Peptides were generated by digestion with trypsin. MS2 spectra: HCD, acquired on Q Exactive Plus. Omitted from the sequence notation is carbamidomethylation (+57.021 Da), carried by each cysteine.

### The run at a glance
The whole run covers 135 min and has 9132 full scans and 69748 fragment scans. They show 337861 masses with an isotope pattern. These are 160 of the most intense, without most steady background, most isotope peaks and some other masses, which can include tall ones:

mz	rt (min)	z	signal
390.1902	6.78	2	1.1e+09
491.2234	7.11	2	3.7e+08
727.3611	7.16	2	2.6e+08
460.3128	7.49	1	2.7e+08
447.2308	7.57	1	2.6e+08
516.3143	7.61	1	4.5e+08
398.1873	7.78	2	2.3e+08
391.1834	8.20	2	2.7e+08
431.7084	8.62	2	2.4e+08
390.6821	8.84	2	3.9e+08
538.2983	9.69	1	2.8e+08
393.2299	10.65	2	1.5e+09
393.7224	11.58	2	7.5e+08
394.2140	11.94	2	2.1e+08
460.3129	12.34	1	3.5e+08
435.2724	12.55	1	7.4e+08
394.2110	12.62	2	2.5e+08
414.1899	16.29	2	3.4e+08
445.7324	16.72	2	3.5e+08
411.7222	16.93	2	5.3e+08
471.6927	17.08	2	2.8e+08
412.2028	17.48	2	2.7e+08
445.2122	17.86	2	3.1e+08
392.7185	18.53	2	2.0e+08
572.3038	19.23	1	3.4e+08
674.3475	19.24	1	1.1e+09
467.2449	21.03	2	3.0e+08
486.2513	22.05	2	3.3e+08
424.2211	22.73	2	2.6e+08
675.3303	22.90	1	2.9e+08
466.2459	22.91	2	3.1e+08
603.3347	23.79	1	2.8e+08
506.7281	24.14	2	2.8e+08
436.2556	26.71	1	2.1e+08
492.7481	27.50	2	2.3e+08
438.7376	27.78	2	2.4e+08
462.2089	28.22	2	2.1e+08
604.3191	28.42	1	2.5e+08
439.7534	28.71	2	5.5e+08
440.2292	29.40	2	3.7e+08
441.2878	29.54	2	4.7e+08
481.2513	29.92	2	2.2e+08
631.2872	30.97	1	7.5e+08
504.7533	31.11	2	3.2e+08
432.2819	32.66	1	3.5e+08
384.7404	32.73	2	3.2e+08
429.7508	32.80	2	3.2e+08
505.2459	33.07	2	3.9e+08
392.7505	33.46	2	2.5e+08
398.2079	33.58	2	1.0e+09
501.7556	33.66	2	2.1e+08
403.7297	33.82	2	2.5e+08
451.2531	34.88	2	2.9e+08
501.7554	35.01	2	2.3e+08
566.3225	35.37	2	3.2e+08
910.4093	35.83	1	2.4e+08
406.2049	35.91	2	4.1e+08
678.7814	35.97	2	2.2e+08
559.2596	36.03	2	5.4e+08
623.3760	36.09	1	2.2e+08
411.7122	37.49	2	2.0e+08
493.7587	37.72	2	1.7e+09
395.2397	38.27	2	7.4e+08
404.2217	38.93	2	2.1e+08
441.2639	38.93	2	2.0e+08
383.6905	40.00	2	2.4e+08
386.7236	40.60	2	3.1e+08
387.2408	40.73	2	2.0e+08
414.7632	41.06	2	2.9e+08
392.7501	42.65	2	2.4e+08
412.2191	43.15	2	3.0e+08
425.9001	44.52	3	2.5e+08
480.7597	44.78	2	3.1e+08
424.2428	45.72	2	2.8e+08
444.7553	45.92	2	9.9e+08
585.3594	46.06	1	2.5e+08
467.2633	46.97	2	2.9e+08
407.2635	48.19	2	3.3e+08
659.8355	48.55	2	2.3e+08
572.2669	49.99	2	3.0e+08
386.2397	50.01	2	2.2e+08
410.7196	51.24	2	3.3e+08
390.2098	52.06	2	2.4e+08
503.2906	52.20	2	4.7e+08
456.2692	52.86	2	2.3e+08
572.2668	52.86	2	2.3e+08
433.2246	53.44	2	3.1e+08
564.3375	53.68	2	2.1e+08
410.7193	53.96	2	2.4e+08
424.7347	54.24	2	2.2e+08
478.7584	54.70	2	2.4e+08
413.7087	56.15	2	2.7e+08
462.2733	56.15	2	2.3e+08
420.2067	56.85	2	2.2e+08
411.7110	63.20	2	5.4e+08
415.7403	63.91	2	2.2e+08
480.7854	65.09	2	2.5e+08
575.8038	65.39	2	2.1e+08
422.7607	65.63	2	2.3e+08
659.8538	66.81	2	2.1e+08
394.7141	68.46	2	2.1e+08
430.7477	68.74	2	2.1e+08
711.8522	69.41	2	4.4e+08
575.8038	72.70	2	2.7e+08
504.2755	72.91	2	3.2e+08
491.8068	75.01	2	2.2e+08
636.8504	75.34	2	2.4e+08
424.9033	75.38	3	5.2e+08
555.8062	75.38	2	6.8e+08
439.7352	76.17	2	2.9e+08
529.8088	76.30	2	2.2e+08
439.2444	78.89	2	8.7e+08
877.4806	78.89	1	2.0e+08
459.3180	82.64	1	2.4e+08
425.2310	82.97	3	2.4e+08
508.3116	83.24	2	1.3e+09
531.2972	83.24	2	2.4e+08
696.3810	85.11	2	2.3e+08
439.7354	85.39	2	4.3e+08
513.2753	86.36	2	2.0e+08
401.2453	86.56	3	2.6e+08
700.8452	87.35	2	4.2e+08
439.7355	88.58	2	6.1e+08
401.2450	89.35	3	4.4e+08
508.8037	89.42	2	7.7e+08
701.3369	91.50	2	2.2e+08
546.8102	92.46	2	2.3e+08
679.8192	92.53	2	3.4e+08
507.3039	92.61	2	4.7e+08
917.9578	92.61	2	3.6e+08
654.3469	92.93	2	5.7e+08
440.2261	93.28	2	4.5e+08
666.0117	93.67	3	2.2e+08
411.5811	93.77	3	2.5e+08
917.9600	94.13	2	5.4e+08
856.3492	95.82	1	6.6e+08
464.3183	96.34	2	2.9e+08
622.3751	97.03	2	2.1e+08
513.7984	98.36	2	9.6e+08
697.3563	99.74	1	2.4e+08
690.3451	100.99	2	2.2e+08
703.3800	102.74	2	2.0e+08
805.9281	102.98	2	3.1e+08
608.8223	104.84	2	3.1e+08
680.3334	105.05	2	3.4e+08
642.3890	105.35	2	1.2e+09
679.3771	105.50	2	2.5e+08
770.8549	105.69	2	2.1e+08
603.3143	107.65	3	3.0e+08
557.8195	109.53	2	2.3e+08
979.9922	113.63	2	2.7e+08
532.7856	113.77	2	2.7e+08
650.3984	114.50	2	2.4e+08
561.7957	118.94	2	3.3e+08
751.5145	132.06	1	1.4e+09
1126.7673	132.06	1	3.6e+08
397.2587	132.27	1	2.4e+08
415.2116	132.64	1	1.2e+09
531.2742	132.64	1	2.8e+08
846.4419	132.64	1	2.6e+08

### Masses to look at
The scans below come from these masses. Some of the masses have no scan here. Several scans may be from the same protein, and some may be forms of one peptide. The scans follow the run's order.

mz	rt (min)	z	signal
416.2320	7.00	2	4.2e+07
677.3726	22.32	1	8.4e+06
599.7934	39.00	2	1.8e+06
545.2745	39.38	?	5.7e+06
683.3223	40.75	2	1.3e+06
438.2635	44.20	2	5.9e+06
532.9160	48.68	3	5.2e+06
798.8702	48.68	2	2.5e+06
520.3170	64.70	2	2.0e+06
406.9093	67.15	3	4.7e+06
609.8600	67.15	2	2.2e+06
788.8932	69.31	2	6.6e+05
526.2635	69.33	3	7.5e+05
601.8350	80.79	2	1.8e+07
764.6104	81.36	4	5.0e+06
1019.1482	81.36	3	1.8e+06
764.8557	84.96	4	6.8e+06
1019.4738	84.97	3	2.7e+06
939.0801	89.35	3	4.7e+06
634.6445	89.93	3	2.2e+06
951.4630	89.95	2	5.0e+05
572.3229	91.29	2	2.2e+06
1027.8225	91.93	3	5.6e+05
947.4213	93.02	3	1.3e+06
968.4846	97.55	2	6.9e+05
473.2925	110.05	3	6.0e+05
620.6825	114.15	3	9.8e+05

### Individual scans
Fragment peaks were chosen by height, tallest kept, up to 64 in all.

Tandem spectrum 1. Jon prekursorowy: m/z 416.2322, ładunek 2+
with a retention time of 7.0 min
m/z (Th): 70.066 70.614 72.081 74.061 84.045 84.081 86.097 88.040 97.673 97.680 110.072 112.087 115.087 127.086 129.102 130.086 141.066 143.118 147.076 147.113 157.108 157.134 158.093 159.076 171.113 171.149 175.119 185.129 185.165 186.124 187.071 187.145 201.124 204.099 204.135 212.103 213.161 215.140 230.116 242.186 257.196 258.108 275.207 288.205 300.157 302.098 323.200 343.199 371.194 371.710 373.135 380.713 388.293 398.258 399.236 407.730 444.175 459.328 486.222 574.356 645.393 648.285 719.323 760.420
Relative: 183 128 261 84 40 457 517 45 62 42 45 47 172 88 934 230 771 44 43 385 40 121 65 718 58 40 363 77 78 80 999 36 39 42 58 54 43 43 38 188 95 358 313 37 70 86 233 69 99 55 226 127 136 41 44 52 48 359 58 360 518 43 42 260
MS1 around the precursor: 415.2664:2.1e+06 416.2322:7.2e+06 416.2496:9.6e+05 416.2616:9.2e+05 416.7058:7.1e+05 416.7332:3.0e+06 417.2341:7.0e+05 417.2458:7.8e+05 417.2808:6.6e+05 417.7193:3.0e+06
Match: ADADALKK, probability 0.99
Peak annotations: 187.071 [b2], 129.102 [y1-H2O], 159.076 [a2], 645.393 [y6], 86.097 [imm. L/I], 84.081 [imm. K-NH3], 147.113 [y1], 574.356 [y5], 459.328 [y4], 258.108 [b3], 275.207 [y2], 760.420 [y7], 323.200 [y6++], 130.086 [y1-NH3], 373.135 [b4], 242.186 [int. LK], 388.293 [y3], 380.713 [y7++], 157.134 [int. AL-CO], 371.194 [int. ADAL], 257.196 [y2-H2O], 302.098 [int. DAD], 185.129 [int. AL], 300.157 [int. DAL], 371.710 [y7-H2O++], 444.175 [b5], 88.040 [imm. D], 230.116 [a3]

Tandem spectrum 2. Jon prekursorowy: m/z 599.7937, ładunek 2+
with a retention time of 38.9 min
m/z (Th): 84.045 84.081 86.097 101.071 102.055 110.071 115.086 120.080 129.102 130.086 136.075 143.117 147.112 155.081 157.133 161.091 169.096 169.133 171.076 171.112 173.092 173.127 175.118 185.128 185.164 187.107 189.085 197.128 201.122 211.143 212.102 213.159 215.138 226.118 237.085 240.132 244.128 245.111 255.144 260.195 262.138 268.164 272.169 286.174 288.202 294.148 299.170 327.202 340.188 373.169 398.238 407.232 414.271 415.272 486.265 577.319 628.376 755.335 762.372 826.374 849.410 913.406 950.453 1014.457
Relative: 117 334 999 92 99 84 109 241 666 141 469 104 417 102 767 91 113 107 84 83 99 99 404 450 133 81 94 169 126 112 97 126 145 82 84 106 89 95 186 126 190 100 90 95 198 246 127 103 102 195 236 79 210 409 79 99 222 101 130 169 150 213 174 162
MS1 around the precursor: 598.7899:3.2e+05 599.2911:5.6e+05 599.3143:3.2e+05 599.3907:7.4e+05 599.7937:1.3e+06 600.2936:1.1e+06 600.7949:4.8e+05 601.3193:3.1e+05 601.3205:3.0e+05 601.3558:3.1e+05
Match: ALTSAM(diox)NAIM(ox)K, probability 0.90
Peak annotations: 86.097 [imm. L/I], 157.133 [a2], 129.102 [y1-H2O], 185.128 [b2], 147.112 [y1], 84.081 [imm. K-NH3], 294.148 [y2], 913.406 [y8], 414.271 [y4-CH4SO], 950.453 [y9-CH4SO], 826.374 [y7], 1014.457 [y9], 849.410 [y8-CH4SO], 130.086 [y1-NH3], 299.170 [int. NAI], 755.335 [y6], 268.164 [b3-H2O], 286.174 [b3], 407.232 [y3]

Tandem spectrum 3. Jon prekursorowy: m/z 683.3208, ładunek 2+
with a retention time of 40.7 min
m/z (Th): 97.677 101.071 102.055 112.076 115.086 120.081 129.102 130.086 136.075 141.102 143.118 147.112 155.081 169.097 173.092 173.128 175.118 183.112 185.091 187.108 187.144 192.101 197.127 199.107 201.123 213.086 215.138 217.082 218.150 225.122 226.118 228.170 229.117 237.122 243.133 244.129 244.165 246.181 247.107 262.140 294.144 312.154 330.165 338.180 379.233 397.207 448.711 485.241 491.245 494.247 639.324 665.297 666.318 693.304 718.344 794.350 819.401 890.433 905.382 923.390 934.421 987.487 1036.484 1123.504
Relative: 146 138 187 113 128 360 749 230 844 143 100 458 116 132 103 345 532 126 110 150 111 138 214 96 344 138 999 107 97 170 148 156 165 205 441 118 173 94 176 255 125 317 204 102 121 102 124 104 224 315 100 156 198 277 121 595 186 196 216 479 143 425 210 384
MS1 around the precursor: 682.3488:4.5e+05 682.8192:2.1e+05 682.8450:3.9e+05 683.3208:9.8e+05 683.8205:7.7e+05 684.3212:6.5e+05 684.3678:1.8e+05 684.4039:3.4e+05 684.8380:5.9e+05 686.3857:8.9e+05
Match: ELSLETSDSQEK, probability 0.99
Peak annotations: 215.138 [a2], 129.102 [y1-H2O], 794.350 [y7], 923.390 [y8], 147.112 [y1], 243.133 [b2], 1123.504 [y10], 312.154 [b3-H2O], 693.304 [y6], 130.086 [y1-NH3], 491.245 [y4], 905.382 [y8-H2O], 1036.484 [y9], 330.165 [b3], 102.055 [a1], 225.122 [b2-H2O], 101.071 [imm. Q]

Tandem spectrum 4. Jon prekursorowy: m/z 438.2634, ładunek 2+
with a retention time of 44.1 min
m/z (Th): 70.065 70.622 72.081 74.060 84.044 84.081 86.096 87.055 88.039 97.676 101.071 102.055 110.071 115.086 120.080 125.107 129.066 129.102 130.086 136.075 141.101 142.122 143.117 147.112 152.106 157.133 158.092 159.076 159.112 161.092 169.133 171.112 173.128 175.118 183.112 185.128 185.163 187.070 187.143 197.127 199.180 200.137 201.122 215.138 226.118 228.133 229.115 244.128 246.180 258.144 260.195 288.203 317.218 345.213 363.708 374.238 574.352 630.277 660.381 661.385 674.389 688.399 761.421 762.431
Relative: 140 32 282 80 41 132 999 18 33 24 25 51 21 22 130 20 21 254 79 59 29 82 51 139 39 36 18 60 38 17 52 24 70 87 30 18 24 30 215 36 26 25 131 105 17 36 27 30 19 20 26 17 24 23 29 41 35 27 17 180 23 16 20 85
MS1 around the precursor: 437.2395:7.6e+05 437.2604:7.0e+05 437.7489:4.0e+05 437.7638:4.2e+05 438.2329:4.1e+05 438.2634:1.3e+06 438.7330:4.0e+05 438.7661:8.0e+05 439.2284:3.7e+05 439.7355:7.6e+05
Match: LTSSLGGIK, probability 0.99
Peak annotations: 86.096 [imm. L/I], 129.102 [y1-H2O], 187.143 [a2], 661.385 [y7], 147.112 [y1], 84.081 [imm. K-NH3], 201.122 [int. SL], 215.138 [b2], 762.431 [y8], 74.060 [imm. T], 130.086 [y1-NH3], 173.128 [int. SL-CO], 143.117 [int. LG-CO], 374.238 [y4], 228.133 [int. LGG], 197.127 [b2-H2O], 574.352 [y6], 183.112 [int. SL-H2O], 260.195 [y2], 171.112 [int. LG], 317.218 [y3], 258.144 [int. SLG]

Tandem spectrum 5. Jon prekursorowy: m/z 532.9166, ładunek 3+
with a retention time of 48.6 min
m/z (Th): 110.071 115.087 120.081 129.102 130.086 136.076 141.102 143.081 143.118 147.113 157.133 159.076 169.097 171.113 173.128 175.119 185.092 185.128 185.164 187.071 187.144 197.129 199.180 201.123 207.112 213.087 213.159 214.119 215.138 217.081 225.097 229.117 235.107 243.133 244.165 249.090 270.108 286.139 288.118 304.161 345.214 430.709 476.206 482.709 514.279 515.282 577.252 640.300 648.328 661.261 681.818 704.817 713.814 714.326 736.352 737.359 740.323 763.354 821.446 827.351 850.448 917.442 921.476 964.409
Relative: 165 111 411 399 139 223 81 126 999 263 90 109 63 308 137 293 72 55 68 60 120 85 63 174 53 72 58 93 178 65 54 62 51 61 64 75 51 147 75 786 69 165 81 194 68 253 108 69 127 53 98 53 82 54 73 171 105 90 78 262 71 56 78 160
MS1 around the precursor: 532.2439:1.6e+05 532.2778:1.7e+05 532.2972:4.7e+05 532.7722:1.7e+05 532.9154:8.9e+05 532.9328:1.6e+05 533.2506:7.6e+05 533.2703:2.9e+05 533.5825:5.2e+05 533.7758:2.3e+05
Match: GIM(ox)TTIHSYTGDQ(deam)R, probability 0.99
Peak annotations: 143.118 [a2], 304.161 [y2], 171.113 [b2], 175.119 [y1], 827.351 [y7], 136.076 [imm. Y], 482.709 [y8++], 215.138 [int. TI], 110.071 [imm. H], 964.409 [y8], 187.144 [int. TI-CO], 159.076 [int. TG], 577.252 [y5], 740.323 [y6], 681.818 [y12-CH4SO++], 197.129 [int. TI-H2O], 713.814 [y12++], 476.206 [y4], 249.090 [int. M(ox)T], 640.300 [y11++], 225.097 [int. HS], 704.817 [y12-H2O++]

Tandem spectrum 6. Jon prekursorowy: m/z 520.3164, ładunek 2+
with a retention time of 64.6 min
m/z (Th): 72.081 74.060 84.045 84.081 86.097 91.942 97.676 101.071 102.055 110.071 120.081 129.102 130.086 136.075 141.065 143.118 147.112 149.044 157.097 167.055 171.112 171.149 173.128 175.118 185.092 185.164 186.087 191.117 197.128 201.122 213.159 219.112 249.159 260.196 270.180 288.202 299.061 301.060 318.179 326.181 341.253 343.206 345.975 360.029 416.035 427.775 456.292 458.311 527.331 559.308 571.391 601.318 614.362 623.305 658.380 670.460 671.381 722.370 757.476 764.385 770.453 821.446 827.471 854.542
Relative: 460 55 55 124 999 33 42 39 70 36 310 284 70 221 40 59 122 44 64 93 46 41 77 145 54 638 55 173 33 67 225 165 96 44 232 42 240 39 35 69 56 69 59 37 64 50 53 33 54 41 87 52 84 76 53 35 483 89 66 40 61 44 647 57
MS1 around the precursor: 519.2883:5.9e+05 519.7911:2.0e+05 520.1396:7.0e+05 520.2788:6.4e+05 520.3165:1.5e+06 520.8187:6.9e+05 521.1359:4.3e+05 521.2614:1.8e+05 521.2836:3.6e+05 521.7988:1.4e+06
Match: VIGVGSALPAR, probability 0.99
Peak annotations: 86.097 [imm. L/I], 827.471 [y9], 185.164 [a2], 671.381 [y7], 72.081 [imm. V], 129.102 [int. GV-CO], 270.180 [b3], 213.159 [b2], 175.118 [y1], 614.362 [y6], 326.181 [y3-NH3], 343.206 [y3], 157.097 [int. GV], 770.453 [y8], 143.118 [int. IG-CO], 527.331 [y5], 456.292 [y4], 171.112 [int. IG]

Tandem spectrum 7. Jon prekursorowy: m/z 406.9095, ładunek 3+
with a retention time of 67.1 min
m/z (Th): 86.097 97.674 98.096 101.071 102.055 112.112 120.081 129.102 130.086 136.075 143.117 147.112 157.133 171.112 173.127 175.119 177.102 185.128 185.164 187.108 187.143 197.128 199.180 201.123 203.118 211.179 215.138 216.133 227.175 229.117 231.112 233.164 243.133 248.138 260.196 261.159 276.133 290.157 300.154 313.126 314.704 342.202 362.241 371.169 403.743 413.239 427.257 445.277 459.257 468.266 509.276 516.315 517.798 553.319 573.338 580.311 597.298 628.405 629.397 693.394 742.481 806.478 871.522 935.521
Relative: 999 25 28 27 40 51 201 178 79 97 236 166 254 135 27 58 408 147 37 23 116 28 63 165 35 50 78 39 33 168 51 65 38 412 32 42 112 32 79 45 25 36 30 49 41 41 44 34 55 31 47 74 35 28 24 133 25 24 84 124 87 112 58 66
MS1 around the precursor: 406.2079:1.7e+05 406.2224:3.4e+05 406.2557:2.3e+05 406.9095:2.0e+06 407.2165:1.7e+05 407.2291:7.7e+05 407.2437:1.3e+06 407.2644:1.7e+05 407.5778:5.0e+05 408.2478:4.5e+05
Match: LAVELLAM(ox)SKK, probability 0.99
Peak annotations: 86.097 [imm. L/I], 157.133 [a2], 129.102 [y1-H2O], 147.112 [y1], 185.128 [b2], 580.311 [y5], 693.394 [y6], 806.478 [y7], 742.481 [y7-CH4SO], 629.397 [y6-CH4SO], 130.086 [y1-NH3], 300.154 [int. AVE], 516.315 [y5-CH4SO], 935.521 [y8], 871.522 [y8-CH4SO], 459.257 [y8-H2O++], 509.276 [y4], 427.257 [int. ELLA], 403.743 [y7++], 413.239 [b4], 102.055 [imm. E], 342.202 [int. VEL], 517.798 [y9++], 445.277 [y4-CH4SO], 468.266 [y8++], 362.241 [y3], 553.319 [y10++]

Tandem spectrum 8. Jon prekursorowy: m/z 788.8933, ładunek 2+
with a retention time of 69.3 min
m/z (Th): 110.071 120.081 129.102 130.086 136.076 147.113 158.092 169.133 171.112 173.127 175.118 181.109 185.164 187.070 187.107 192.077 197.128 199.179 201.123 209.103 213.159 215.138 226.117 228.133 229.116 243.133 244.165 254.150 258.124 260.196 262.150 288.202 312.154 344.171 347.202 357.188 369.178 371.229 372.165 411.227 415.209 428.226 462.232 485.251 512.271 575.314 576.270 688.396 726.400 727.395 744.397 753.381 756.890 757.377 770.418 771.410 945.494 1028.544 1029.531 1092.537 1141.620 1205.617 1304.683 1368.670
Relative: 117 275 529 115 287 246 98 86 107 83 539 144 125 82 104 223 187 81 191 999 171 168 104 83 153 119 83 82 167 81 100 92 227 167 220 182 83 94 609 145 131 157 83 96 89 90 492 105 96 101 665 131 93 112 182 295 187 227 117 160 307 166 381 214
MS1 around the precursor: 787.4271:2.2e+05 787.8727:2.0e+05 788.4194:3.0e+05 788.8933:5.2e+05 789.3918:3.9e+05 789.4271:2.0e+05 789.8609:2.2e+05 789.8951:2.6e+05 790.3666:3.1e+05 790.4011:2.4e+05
Match: AHYLM(ox)EQLLDTAR, probability 0.99
Peak annotations: 209.103 [b2], 372.165 [b3], 175.118 [y1], 1304.683 [y11-CH4SO], 1141.620 [y10-CH4SO], 136.076 [imm. Y], 347.202 [y3], 1368.670 [y11], 945.494 [y8], 344.171 [a3], 1205.617 [y10], 1092.537 [y9], 181.109 [a2], 753.381 [y12++], 110.071 [imm. H], 688.396 [y6], 158.092 [y1-NH3], 485.251 [b4], 756.890 [parent-CH4SO++], 575.314 [y5], 462.232 [y4]

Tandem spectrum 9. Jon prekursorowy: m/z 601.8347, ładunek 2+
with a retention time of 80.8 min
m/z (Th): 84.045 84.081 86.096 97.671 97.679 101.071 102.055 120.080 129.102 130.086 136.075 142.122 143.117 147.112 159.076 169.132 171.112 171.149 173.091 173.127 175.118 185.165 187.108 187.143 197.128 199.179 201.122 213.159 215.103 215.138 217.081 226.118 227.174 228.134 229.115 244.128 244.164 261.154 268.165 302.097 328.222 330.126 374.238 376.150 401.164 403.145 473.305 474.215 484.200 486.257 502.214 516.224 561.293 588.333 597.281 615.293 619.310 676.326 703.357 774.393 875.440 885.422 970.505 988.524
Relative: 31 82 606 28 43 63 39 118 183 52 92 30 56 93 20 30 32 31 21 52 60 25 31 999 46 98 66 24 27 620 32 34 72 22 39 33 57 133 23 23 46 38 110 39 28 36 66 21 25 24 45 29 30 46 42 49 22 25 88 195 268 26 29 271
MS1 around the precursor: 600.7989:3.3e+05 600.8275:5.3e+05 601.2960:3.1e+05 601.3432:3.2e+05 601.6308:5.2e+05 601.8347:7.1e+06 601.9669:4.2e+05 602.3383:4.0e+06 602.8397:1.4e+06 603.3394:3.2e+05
Match: TLLTADDVLNK, probability 0.99
Peak annotations: 187.143 [a2], 215.138 [b2], 86.096 [imm. L/I], 988.524 [y9], 875.440 [y8], 774.393 [y7], 129.102 [y1-H2O], 261.154 [y2], 374.238 [y3], 199.179 [int. LL-CO], 147.112 [y1], 703.357 [y6], 84.081 [imm. K-NH3], 227.174 [int. LL], 473.305 [y4], 130.086 [y1-NH3], 197.128 [b2-H2O], 588.333 [y5], 328.222 [b3], 330.126 [int. DDV], 403.145 [int. TADD], 244.128 [y2-NH3], 187.108 [int. DV-CO], 401.164 [int. ADDV], 215.103 [int. DV], 185.165 [int. VL-CO], 213.159 [int. VL], 486.257 [y9-NH3++], 302.097 [int. ADD], 228.134 [int. LN], 173.091 [int. TA]

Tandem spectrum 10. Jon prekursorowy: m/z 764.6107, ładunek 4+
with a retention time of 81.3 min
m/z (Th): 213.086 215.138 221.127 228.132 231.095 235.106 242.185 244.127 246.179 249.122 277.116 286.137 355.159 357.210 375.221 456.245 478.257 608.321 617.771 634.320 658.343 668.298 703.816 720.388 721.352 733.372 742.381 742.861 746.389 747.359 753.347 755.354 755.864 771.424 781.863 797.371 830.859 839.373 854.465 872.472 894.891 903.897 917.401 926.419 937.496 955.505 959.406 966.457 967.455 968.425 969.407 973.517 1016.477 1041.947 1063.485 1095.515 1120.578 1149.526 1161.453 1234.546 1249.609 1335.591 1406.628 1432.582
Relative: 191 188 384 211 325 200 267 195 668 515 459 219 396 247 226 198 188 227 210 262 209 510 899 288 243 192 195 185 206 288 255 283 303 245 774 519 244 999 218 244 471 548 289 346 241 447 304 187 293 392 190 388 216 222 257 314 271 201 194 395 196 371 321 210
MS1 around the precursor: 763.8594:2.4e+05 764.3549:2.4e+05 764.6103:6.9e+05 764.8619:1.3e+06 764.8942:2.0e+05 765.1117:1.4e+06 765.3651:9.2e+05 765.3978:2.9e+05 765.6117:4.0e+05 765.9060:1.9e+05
Match: IKEGLTETTFEEDGVATGNHEYCVEVK, probability 0.99
Peak annotations: 839.373 [y15++], 703.816 [y12++], 781.863 [y14++], 246.179 [y2], 903.897 [y16++], 797.371 [y6], 249.122 [int. TF], 668.298 [y11++], 894.891 [y16-H2O++], 277.116 [int. FE], 955.505 [b9-H2O], 355.159 [y8+++], 1234.546 [y10], 968.425 [y17++], 973.517 [b9], 221.127 [int. TF-CO], 1335.591 [y11], 926.419 [y7], 231.095 [int. TE], 1406.628 [y12], 959.406 [y17-H2O++], 747.359 [b13++], 1120.578 [b10], 242.185 [b2], 634.320 [y5], 1063.485 [y8], 753.347 [y13++], 357.210 [y3-H2O], 771.424 [b7], 830.859 [y15-NH3++], 872.472 [b8], 375.221 [y3], 1041.947 [y18++], 854.465 [b8-H2O], 228.132 [int. GVA], 617.771 [y10++], 1249.609 [b11], 213.086 [int. TE-H2O], 478.257 [b9-H2O++], 215.138 [int. LT]

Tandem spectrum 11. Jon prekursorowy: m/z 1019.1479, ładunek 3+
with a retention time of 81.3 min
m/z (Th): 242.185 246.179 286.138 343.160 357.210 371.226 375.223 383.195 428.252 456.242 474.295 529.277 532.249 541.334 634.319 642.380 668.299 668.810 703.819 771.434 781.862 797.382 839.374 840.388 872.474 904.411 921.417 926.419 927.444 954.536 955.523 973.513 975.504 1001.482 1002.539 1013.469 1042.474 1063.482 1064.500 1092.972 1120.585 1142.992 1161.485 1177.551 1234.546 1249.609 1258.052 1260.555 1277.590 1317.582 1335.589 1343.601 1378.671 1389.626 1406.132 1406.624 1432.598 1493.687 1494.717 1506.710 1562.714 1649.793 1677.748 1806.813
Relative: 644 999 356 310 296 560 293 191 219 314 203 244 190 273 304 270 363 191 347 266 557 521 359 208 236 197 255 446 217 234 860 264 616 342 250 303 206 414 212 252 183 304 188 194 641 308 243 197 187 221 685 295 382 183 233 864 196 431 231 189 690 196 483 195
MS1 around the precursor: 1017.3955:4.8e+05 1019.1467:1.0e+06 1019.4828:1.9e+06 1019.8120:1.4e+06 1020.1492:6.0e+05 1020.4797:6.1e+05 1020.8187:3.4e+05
Same neutral mass as scan 10, in a different charge state and at about the same time. The peaks in common include that scan's y8, y10, y11, y11++, y12, y12++, y14++ and y15++.
Match: IKEGLTETTFEEDGVATGNHEYCVEVK, probability 0.99
Peak annotations: 246.179 [y2], 1406.624 [y12], 955.523 [b9-H2O], 1562.714 [y14], 1335.589 [y11], 242.185 [b2], 1234.546 [y10], 371.226 [b3], 781.862 [y14++], 797.382 [y6], 1677.748 [y15], 926.419 [y7], 1493.687 [b13], 1063.482 [y8], 1378.671 [b12], 668.299 [y11++], 839.374 [y15++], 703.819 [y12++], 343.160 [int. DGVA], 1249.609 [b11], 634.319 [y5], 1142.992 [y20++], 1013.469 [parent-NH3+++], 357.210 [y3-H2O], 375.223 [y3], 541.334 [b5], 642.380 [b6], 771.434 [b7], 973.513 [b9], 1258.052 [y22++], 872.474 [b8], 1317.582 [y11-H2O], 428.252 [b4], 474.295 [y4], 1649.793 [b15], 1806.813 [y16], 532.249 [y8++], 1389.626 [y12-NH3], 1120.585 [b10]

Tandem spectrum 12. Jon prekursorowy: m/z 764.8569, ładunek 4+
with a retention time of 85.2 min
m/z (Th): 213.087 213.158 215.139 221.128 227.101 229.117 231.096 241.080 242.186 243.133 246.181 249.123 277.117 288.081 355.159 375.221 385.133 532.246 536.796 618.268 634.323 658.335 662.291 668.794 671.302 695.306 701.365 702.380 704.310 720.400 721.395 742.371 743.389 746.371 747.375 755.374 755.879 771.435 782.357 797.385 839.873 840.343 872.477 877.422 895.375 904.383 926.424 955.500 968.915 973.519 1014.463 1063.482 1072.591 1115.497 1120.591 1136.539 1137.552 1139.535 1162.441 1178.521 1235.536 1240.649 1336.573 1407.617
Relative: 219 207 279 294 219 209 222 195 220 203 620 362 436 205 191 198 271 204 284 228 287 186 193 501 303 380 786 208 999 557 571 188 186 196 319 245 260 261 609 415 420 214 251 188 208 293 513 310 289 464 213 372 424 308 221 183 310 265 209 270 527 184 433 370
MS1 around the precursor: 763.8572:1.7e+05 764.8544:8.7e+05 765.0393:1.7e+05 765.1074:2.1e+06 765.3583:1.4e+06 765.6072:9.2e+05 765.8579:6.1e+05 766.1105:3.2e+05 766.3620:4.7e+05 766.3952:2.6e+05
Compared with scan 11, the neutral mass is about 0.98 Da heavier. Recurring here: scan 11's b10, y2, y3, y5, y6, y7, y8 and y8++. Moved by the same mass, divided by the ion's charge: scan 11's y10 to 1235.536, y11 to 1336.573, y11++ to 668.794, y12 to 1407.617, y12++ to 704.310.
Match: IKEGLTETTFEEDGVATGN(deam)HEYCVEVK, probability 0.99
Peak annotations: 704.310 [y12++], 246.181 [y2], 782.357 [y14++], 1235.536 [y10], 926.424 [y7], 668.794 [y11++], 973.519 [b9], 277.117 [int. FE], 1336.573 [y11], 839.873 [y15++], 797.385 [y6], 695.306 [y18+++], 1063.482 [y8], 1407.617 [y12], 249.123 [int. TF], 955.500 [b9-H2O], 221.128 [int. TF-CO], 904.383 [y16++], 968.915 [y17++], 634.323 [y5], 215.139 [int. LT], 1178.521 [y9], 771.435 [b7], 872.477 [b8], 618.268 [y10++], 231.096 [int. TE], 1120.591 [b10], 242.186 [b2], 213.087 [int. TE-H2O], 229.117 [int. VE], 895.375 [y16-H2O++], 532.246 [y8++], 375.221 [y3]

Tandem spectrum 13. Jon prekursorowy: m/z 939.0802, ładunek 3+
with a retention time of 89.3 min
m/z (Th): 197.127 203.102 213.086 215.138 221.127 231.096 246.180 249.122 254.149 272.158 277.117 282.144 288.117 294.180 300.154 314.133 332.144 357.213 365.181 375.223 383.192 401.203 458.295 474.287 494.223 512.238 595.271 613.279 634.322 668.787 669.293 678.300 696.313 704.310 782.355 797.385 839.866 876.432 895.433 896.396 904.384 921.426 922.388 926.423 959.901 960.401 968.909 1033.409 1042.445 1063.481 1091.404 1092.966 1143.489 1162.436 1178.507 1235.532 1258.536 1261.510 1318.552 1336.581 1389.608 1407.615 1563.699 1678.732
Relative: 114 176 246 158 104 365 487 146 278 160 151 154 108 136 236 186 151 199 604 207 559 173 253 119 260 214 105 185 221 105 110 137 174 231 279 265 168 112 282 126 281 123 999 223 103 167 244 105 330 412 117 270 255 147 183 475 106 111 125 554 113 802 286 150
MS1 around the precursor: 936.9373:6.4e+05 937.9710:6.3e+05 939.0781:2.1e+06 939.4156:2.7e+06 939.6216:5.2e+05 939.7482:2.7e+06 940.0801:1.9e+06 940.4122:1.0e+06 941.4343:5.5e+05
Relative to scan 12, the neutral mass is about 241.18 Da lighter. Shared peaks include that scan's y11, y11++, y12, y12++, y14++, y15++, y16++ and y17++.
Match: EGLTETTFEEDGVATGN(deam)HEYCVEVK, probability 0.99
Peak annotations: 1407.615 [y12], 383.192 [b4-H2O], 1336.581 [y11], 246.180 [y2], 1235.532 [y10], 1063.481 [y8], 231.096 [int. TE], 1042.445 [y18++], 1563.699 [y14], 904.384 [y16++], 782.355 [y14++], 1092.966 [y19++], 797.385 [y6], 1143.489 [y20++], 213.086 [int. TE-H2O], 968.909 [y17++], 300.154 [b3], 704.310 [y12++], 926.423 [y7], 634.322 [y5], 512.238 [b5-H2O], 375.223 [y3], 357.213 [y3-H2O], 314.133 [int. TET-H2O], 613.279 [b6-H2O], 1178.507 [y9], 203.102 [int. TT], 401.203 [b4], 839.866 [y15++], 960.401 [y17-NH3++], 272.158 [a3], 215.138 [int. LT], 282.144 [b3-H2O], 277.117 [int. FE], 332.144 [int. TET], 1678.732 [y15], 249.122 [int. TF], 1318.552 [y11-H2O], 474.287 [y4], 197.127 [int. LT-H2O], 1389.608 [y12-H2O], 669.293 [y11++ M+1], 1258.536 [y22++], 668.787 [y11++], 221.127 [int. TF-CO], 959.901 [y17-H2O++]

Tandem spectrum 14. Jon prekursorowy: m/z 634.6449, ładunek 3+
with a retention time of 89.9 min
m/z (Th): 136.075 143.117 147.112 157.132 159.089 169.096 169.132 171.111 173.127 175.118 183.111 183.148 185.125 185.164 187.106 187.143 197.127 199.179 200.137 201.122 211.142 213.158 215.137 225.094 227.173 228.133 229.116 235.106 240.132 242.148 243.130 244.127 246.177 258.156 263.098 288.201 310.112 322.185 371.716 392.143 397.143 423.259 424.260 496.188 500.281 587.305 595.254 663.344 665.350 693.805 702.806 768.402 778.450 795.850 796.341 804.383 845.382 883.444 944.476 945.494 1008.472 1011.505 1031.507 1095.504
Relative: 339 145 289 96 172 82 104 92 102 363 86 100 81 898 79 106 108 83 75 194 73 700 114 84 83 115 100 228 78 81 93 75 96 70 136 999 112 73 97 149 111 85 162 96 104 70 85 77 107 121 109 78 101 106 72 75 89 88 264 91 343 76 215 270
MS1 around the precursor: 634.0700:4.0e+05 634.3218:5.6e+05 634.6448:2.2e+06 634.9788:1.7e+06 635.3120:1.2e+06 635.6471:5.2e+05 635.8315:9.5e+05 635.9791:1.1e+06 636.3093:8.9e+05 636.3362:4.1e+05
Match: LVVWGN(deam)HSPTM(ox)YPDIR, probability 0.90
Peak annotations: 288.201 [y2], 185.164 [a2], 213.158 [b2], 175.118 [y1], 1008.472 [y8], 136.075 [imm. Y], 1095.504 [y9], 944.476 [y8-CH4SO], 1031.507 [y9-CH4SO], 201.122 [int. DI-CO], 159.089 [imm. W], 693.805 [y12-H2O++], 310.112 [int. GN(deam)H], 397.143 [int. GN(deam)HS], 702.806 [y12++], 795.850 [y13++], 500.281 [y4], 229.116 [int. DI], 496.188 [int. WGN(deam)H], 845.382 [y14++], 225.094 [int. HS], 663.344 [y5]

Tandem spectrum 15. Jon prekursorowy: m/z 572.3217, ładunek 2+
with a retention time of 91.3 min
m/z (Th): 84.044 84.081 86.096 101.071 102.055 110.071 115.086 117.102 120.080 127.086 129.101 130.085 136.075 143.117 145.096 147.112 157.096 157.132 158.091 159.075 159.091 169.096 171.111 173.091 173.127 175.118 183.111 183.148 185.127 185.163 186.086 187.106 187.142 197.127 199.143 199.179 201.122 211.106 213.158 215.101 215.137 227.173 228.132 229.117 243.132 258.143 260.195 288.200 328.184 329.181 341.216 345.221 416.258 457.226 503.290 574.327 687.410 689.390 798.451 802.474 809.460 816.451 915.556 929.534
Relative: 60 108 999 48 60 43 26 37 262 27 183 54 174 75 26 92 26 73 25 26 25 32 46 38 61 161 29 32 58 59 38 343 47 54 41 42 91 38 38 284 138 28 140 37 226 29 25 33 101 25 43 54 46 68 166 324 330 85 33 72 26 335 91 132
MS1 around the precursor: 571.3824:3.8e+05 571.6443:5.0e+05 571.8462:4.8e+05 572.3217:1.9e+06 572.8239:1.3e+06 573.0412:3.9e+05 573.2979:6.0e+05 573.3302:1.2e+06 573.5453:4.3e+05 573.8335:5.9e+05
Match: DVIELASAGIR, probability 0.99
Peak annotations: 86.096 [imm. L/I], 187.106 [a2], 816.451 [y8], 687.410 [y7], 574.327 [y6], 215.101 [b2], 243.132 [int. IE], 503.290 [y5], 175.118 [y1], 215.137 [int. IE-CO], 929.534 [y9], 328.184 [b3], 143.117 [int. GI-CO], 157.132 [int. LA-CO], 457.226 [b4], 84.044 [imm. E-H2O], 102.055 [imm. E], 185.163 [int. VI-CO], 185.127 [int. LA], 345.221 [y3], 416.258 [y4], 171.111 [int. GI], 213.158 [int. VI], 288.200 [y2], 159.075 [int. AS], 329.181 [int. SAGI], 158.091 [y1-NH3]

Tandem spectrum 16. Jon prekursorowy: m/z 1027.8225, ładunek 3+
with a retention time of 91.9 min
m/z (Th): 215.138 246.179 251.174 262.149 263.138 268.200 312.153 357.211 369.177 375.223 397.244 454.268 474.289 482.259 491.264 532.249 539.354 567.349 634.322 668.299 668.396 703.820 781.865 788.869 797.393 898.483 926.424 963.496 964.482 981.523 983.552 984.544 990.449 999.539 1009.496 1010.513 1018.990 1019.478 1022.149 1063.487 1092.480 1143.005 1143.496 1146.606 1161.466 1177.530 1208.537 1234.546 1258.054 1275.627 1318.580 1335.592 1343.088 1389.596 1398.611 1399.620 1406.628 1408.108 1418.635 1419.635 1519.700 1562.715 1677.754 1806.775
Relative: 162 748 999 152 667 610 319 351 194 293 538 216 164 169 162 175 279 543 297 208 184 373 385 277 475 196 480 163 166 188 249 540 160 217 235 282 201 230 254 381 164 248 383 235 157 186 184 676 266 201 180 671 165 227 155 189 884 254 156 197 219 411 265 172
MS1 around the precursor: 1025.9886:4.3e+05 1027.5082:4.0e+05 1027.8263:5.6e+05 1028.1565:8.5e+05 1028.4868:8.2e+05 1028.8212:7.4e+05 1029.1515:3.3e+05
Compared with scan 11, this peptide measures about 26.02 Da heavier. Recurring here: that scan's y12, y12++, y14, y14++, y15, y16, y20++ and y22++. Moved by the same mass: that scan's b2 to 268.200, b3 to 397.244, b4 to 454.268, b5 to 567.349, b6 to 668.396.
Match: (+26)-IKEGLTETTFEEDGVATGNHEYCVEVK, probability 0.90
Peak annotations: 251.174 [b2-NH3], 1406.628 [y12], 246.179 [y2], 1234.546 [y10], 1335.592 [y11], 268.200 [b2], 567.349 [b5], 397.244 [b3], 926.424 [y7], 797.393 [y6], 1562.715 [y14], 781.865 [y14++], 1063.487 [y8], 703.820 [y12++], 357.211 [y3-H2O], 634.322 [y5], 375.223 [y3], 539.354 [a5], 788.869 [b14++], 1258.054 [y22++], 1677.754 [y15], 1022.149 [parent-NH3+++], 1143.005 [y20++], 1146.606 [b10], 1389.596 [y12-NH3], 1519.700 [b13], 999.539 [b9], 454.268 [b4], 668.299 [y11++], 1275.627 [b11], 898.483 [b8], 981.523 [b9-H2O], 1177.530 [y9], 668.396 [b6], 1318.580 [y11-NH3], 532.249 [y8++], 1806.775 [y16], 1343.088 [y24++], 474.289 [y4], 1092.480 [y19++], 215.138 [int. LT], 491.264 [b9-H2O++], 1418.635 [b25++], 1398.611 [y25-H2O++]

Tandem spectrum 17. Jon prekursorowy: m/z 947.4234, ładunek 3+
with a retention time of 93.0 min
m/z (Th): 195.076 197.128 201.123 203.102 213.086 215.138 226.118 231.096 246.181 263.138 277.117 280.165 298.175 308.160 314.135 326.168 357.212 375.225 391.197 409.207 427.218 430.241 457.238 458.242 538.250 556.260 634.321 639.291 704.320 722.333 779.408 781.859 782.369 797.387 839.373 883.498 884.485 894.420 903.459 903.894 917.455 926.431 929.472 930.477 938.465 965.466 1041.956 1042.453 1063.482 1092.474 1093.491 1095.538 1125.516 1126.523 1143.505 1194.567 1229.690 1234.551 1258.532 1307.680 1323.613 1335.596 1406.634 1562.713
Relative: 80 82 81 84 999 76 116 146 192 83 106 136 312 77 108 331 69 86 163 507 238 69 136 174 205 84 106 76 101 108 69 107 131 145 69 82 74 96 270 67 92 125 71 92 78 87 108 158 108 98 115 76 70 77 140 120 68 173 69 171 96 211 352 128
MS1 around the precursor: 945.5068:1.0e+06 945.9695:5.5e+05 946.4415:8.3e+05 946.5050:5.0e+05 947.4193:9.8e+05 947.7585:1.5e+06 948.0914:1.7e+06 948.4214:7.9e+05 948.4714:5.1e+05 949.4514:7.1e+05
Relative to scan 16, the neutral mass is about 241.20 Da lighter. Recurring here: scan 16's y7, y8, y10, y11, y12, y14, y14++ and y19++.
Match: (+26)-EGLTETTFEEDGVATGNHEYCVEVK, probability 0.90
Peak annotations: 213.086 [b2], 409.207 [b4-H2O], 1406.634 [y12], 326.168 [b3], 298.175 [a3], 427.218 [b4], 1335.596 [y11], 538.250 [b5-H2O], 246.181 [y2], 1234.551 [y10], 1042.453 [y18++ M+1], 231.096 [int. TE], 797.387 [y6], 1562.713 [y14], 926.431 [y7], 1041.956 [y18++], 1063.482 [y8], 781.859 [y14++], 277.117 [int. FE], 634.321 [y5], 1092.474 [y19++], 375.225 [y3], 203.102 [int. TT], 556.260 [b5], 197.128 [int. LT-H2O], 195.076 [b2-H2O], 308.160 [b3-H2O], 215.138 [int. LT], 639.291 [b6-H2O], 357.212 [y3-H2O], 839.373 [y15++], 903.894 [y16++]

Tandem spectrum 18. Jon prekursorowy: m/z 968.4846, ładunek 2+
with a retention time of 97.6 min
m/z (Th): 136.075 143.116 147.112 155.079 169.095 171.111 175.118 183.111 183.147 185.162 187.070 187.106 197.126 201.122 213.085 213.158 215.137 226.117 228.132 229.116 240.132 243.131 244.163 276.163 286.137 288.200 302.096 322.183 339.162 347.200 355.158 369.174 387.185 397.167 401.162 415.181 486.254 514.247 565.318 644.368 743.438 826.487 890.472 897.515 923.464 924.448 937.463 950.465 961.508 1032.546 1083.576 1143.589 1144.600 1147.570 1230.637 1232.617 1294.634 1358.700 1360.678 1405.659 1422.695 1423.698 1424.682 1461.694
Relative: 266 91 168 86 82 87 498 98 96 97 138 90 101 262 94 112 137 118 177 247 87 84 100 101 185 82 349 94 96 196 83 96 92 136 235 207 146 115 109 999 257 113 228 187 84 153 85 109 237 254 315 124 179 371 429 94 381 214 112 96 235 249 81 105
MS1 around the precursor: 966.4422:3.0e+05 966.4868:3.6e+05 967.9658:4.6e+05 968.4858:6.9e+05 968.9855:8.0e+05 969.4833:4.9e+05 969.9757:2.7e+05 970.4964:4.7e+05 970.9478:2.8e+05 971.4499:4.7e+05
Match: LDGEVQFDAAM(ox)VPSIATR, probability 0.90
Peak annotations: 644.368 [y6], 175.118 [y1], 1230.637 [y12-CH4SO], 1294.634 [y12], 1147.570 [y11], 302.096 [int. DGE], 1083.576 [y11-CH4SO], 201.122 [a2], 743.438 [y7], 1032.546 [y10], 1423.698 [y13 M+1], 229.116 [b2], 961.508 [y9], 401.162 [int. DGEV], 1422.695 [y13], 890.472 [y8], 1358.700 [y13-CH4SO], 415.181 [b4], 347.200 [y3], 897.515 [y9-CH4SO], 286.137 [b3], 228.132 [int. VQ], 486.254 [a5], 187.070 [int. GE], 397.167 [b4-H2O], 514.247 [b5], 276.163 [y2], 197.126 [int. VP], 1405.659 [y13-NH3], 387.185 [a4]

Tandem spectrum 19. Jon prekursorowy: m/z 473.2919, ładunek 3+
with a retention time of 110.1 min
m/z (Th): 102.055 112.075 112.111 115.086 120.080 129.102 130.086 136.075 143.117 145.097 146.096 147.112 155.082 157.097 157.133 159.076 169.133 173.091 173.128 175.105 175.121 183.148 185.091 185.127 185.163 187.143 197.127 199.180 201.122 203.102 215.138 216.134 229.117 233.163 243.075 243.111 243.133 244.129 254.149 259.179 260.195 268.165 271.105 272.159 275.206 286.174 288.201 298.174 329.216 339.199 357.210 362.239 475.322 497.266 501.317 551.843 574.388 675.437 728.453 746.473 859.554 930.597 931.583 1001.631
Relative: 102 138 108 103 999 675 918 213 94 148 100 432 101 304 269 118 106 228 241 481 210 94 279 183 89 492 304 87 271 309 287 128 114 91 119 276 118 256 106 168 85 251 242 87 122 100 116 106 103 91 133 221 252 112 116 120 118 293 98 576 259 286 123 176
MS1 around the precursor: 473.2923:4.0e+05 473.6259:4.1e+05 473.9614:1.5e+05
Match: TTLTAAIATVLSKK, probability 0.99
Peak annotations: 130.086 [y1-NH3], 129.102 [y1-H2O], 746.473 [y7], 175.105 [a2], 147.112 [y1], 203.102 [b2], 675.437 [y6], 930.597 [y9], 185.091 [b2-H2O], 859.554 [y8], 244.129 [int. TAA], 475.322 [y4], 268.165 [int. LTA-H2O], 362.239 [y3], 1001.631 [y10], 357.210 [int. LTAA], 275.206 [y2], 551.843 [y11++], 574.388 [y5], 501.317 [y10++], 298.174 [b3-H2O], 254.149 [int. ATV-H2O], 329.216 [y6-H2O++], 286.174 [int. LTA], 272.159 [int. ATV]

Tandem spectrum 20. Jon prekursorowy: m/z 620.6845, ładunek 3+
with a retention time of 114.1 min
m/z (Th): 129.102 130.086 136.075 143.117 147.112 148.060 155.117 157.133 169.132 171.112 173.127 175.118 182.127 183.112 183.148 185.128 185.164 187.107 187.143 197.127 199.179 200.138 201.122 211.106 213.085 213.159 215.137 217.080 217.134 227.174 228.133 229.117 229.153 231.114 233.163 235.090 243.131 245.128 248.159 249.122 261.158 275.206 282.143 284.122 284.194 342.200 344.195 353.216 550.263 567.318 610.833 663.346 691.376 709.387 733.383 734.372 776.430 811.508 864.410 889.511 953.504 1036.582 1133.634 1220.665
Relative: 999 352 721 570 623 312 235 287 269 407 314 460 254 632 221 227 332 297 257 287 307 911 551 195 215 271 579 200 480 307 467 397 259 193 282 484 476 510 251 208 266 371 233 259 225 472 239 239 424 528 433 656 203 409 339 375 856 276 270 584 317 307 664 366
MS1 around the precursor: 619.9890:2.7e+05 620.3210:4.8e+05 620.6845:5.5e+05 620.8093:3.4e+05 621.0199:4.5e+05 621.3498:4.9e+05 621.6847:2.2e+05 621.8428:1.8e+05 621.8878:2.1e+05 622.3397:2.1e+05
Match: QVAVLESPFILLCDKK, probability 0.99
Peak annotations: 129.102 [y1-H2O], 200.138 [a2], 776.430 [y6], 1133.634 [y9], 663.346 [y5], 147.112 [y1], 889.511 [y7], 567.318 [y9++], 342.200 [int. VLE], 228.133 [b2], 610.833 [y10++], 550.263 [y4], 709.387 [b7-H2O], 275.206 [y2], 1220.665 [y10], 130.086 [y1-NH3], 953.504 [b9-H2O], 1036.582 [y8], 187.107 [y3-NH3++], 282.143 [b3-NH3], 284.194 [int. AVL], 211.106 [b2-NH3]

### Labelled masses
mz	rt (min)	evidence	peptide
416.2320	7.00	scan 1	ADADALKK
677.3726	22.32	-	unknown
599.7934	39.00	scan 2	ALTSAM(diox)NAIM(ox)K
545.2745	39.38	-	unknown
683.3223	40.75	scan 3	ELSLETSDSQEK
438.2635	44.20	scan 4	LTSSLGGIK
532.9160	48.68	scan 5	GIM(ox)TTIHSYTGDQ(deam)R
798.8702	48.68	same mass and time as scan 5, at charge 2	GIM(ox)TTIHSYTGDQ(deam)R
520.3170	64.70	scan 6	VIGVGSALPAR
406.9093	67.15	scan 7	LAVELLAM(ox)SKK
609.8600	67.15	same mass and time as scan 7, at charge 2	LAVELLAM(ox)SKK
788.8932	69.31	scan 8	AHYLM(ox)EQLLDTAR
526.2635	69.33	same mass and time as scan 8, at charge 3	AHYLM(ox)EQLLDTAR
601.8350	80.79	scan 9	TLLTADDVLNK
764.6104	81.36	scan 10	IKEGLTETTFEEDGVATGNHEYCVEVK
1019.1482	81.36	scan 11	IKEGLTETTFEEDGVATGNHEYCVEVK
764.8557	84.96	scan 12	IKEGLTETTFEEDGVATGN(deam)HEYCVEVK
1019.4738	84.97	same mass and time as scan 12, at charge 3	IKEGLTETTFEEDGVATGN(deam)HEYCVEVK
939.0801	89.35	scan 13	EGLTETTFEEDGVATGN(deam)HEYCVEVK
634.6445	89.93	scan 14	LVVWGN(deam)HSPTM(ox)YPDIR
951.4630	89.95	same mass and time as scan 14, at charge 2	LVVWGN(deam)HSPTM(ox)YPDIR
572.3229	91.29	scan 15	DVIELASAGIR
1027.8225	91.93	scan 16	(+26)-IKEGLTETTFEEDGVATGNHEYCVEVK
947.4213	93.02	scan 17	(+26)-EGLTETTFEEDGVATGNHEYCVEVK
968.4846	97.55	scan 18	LDGEVQFDAAM(ox)VPSIATR
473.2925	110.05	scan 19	TTLTAAIATVLSKK
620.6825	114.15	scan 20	QVAVLESPFILLCDKK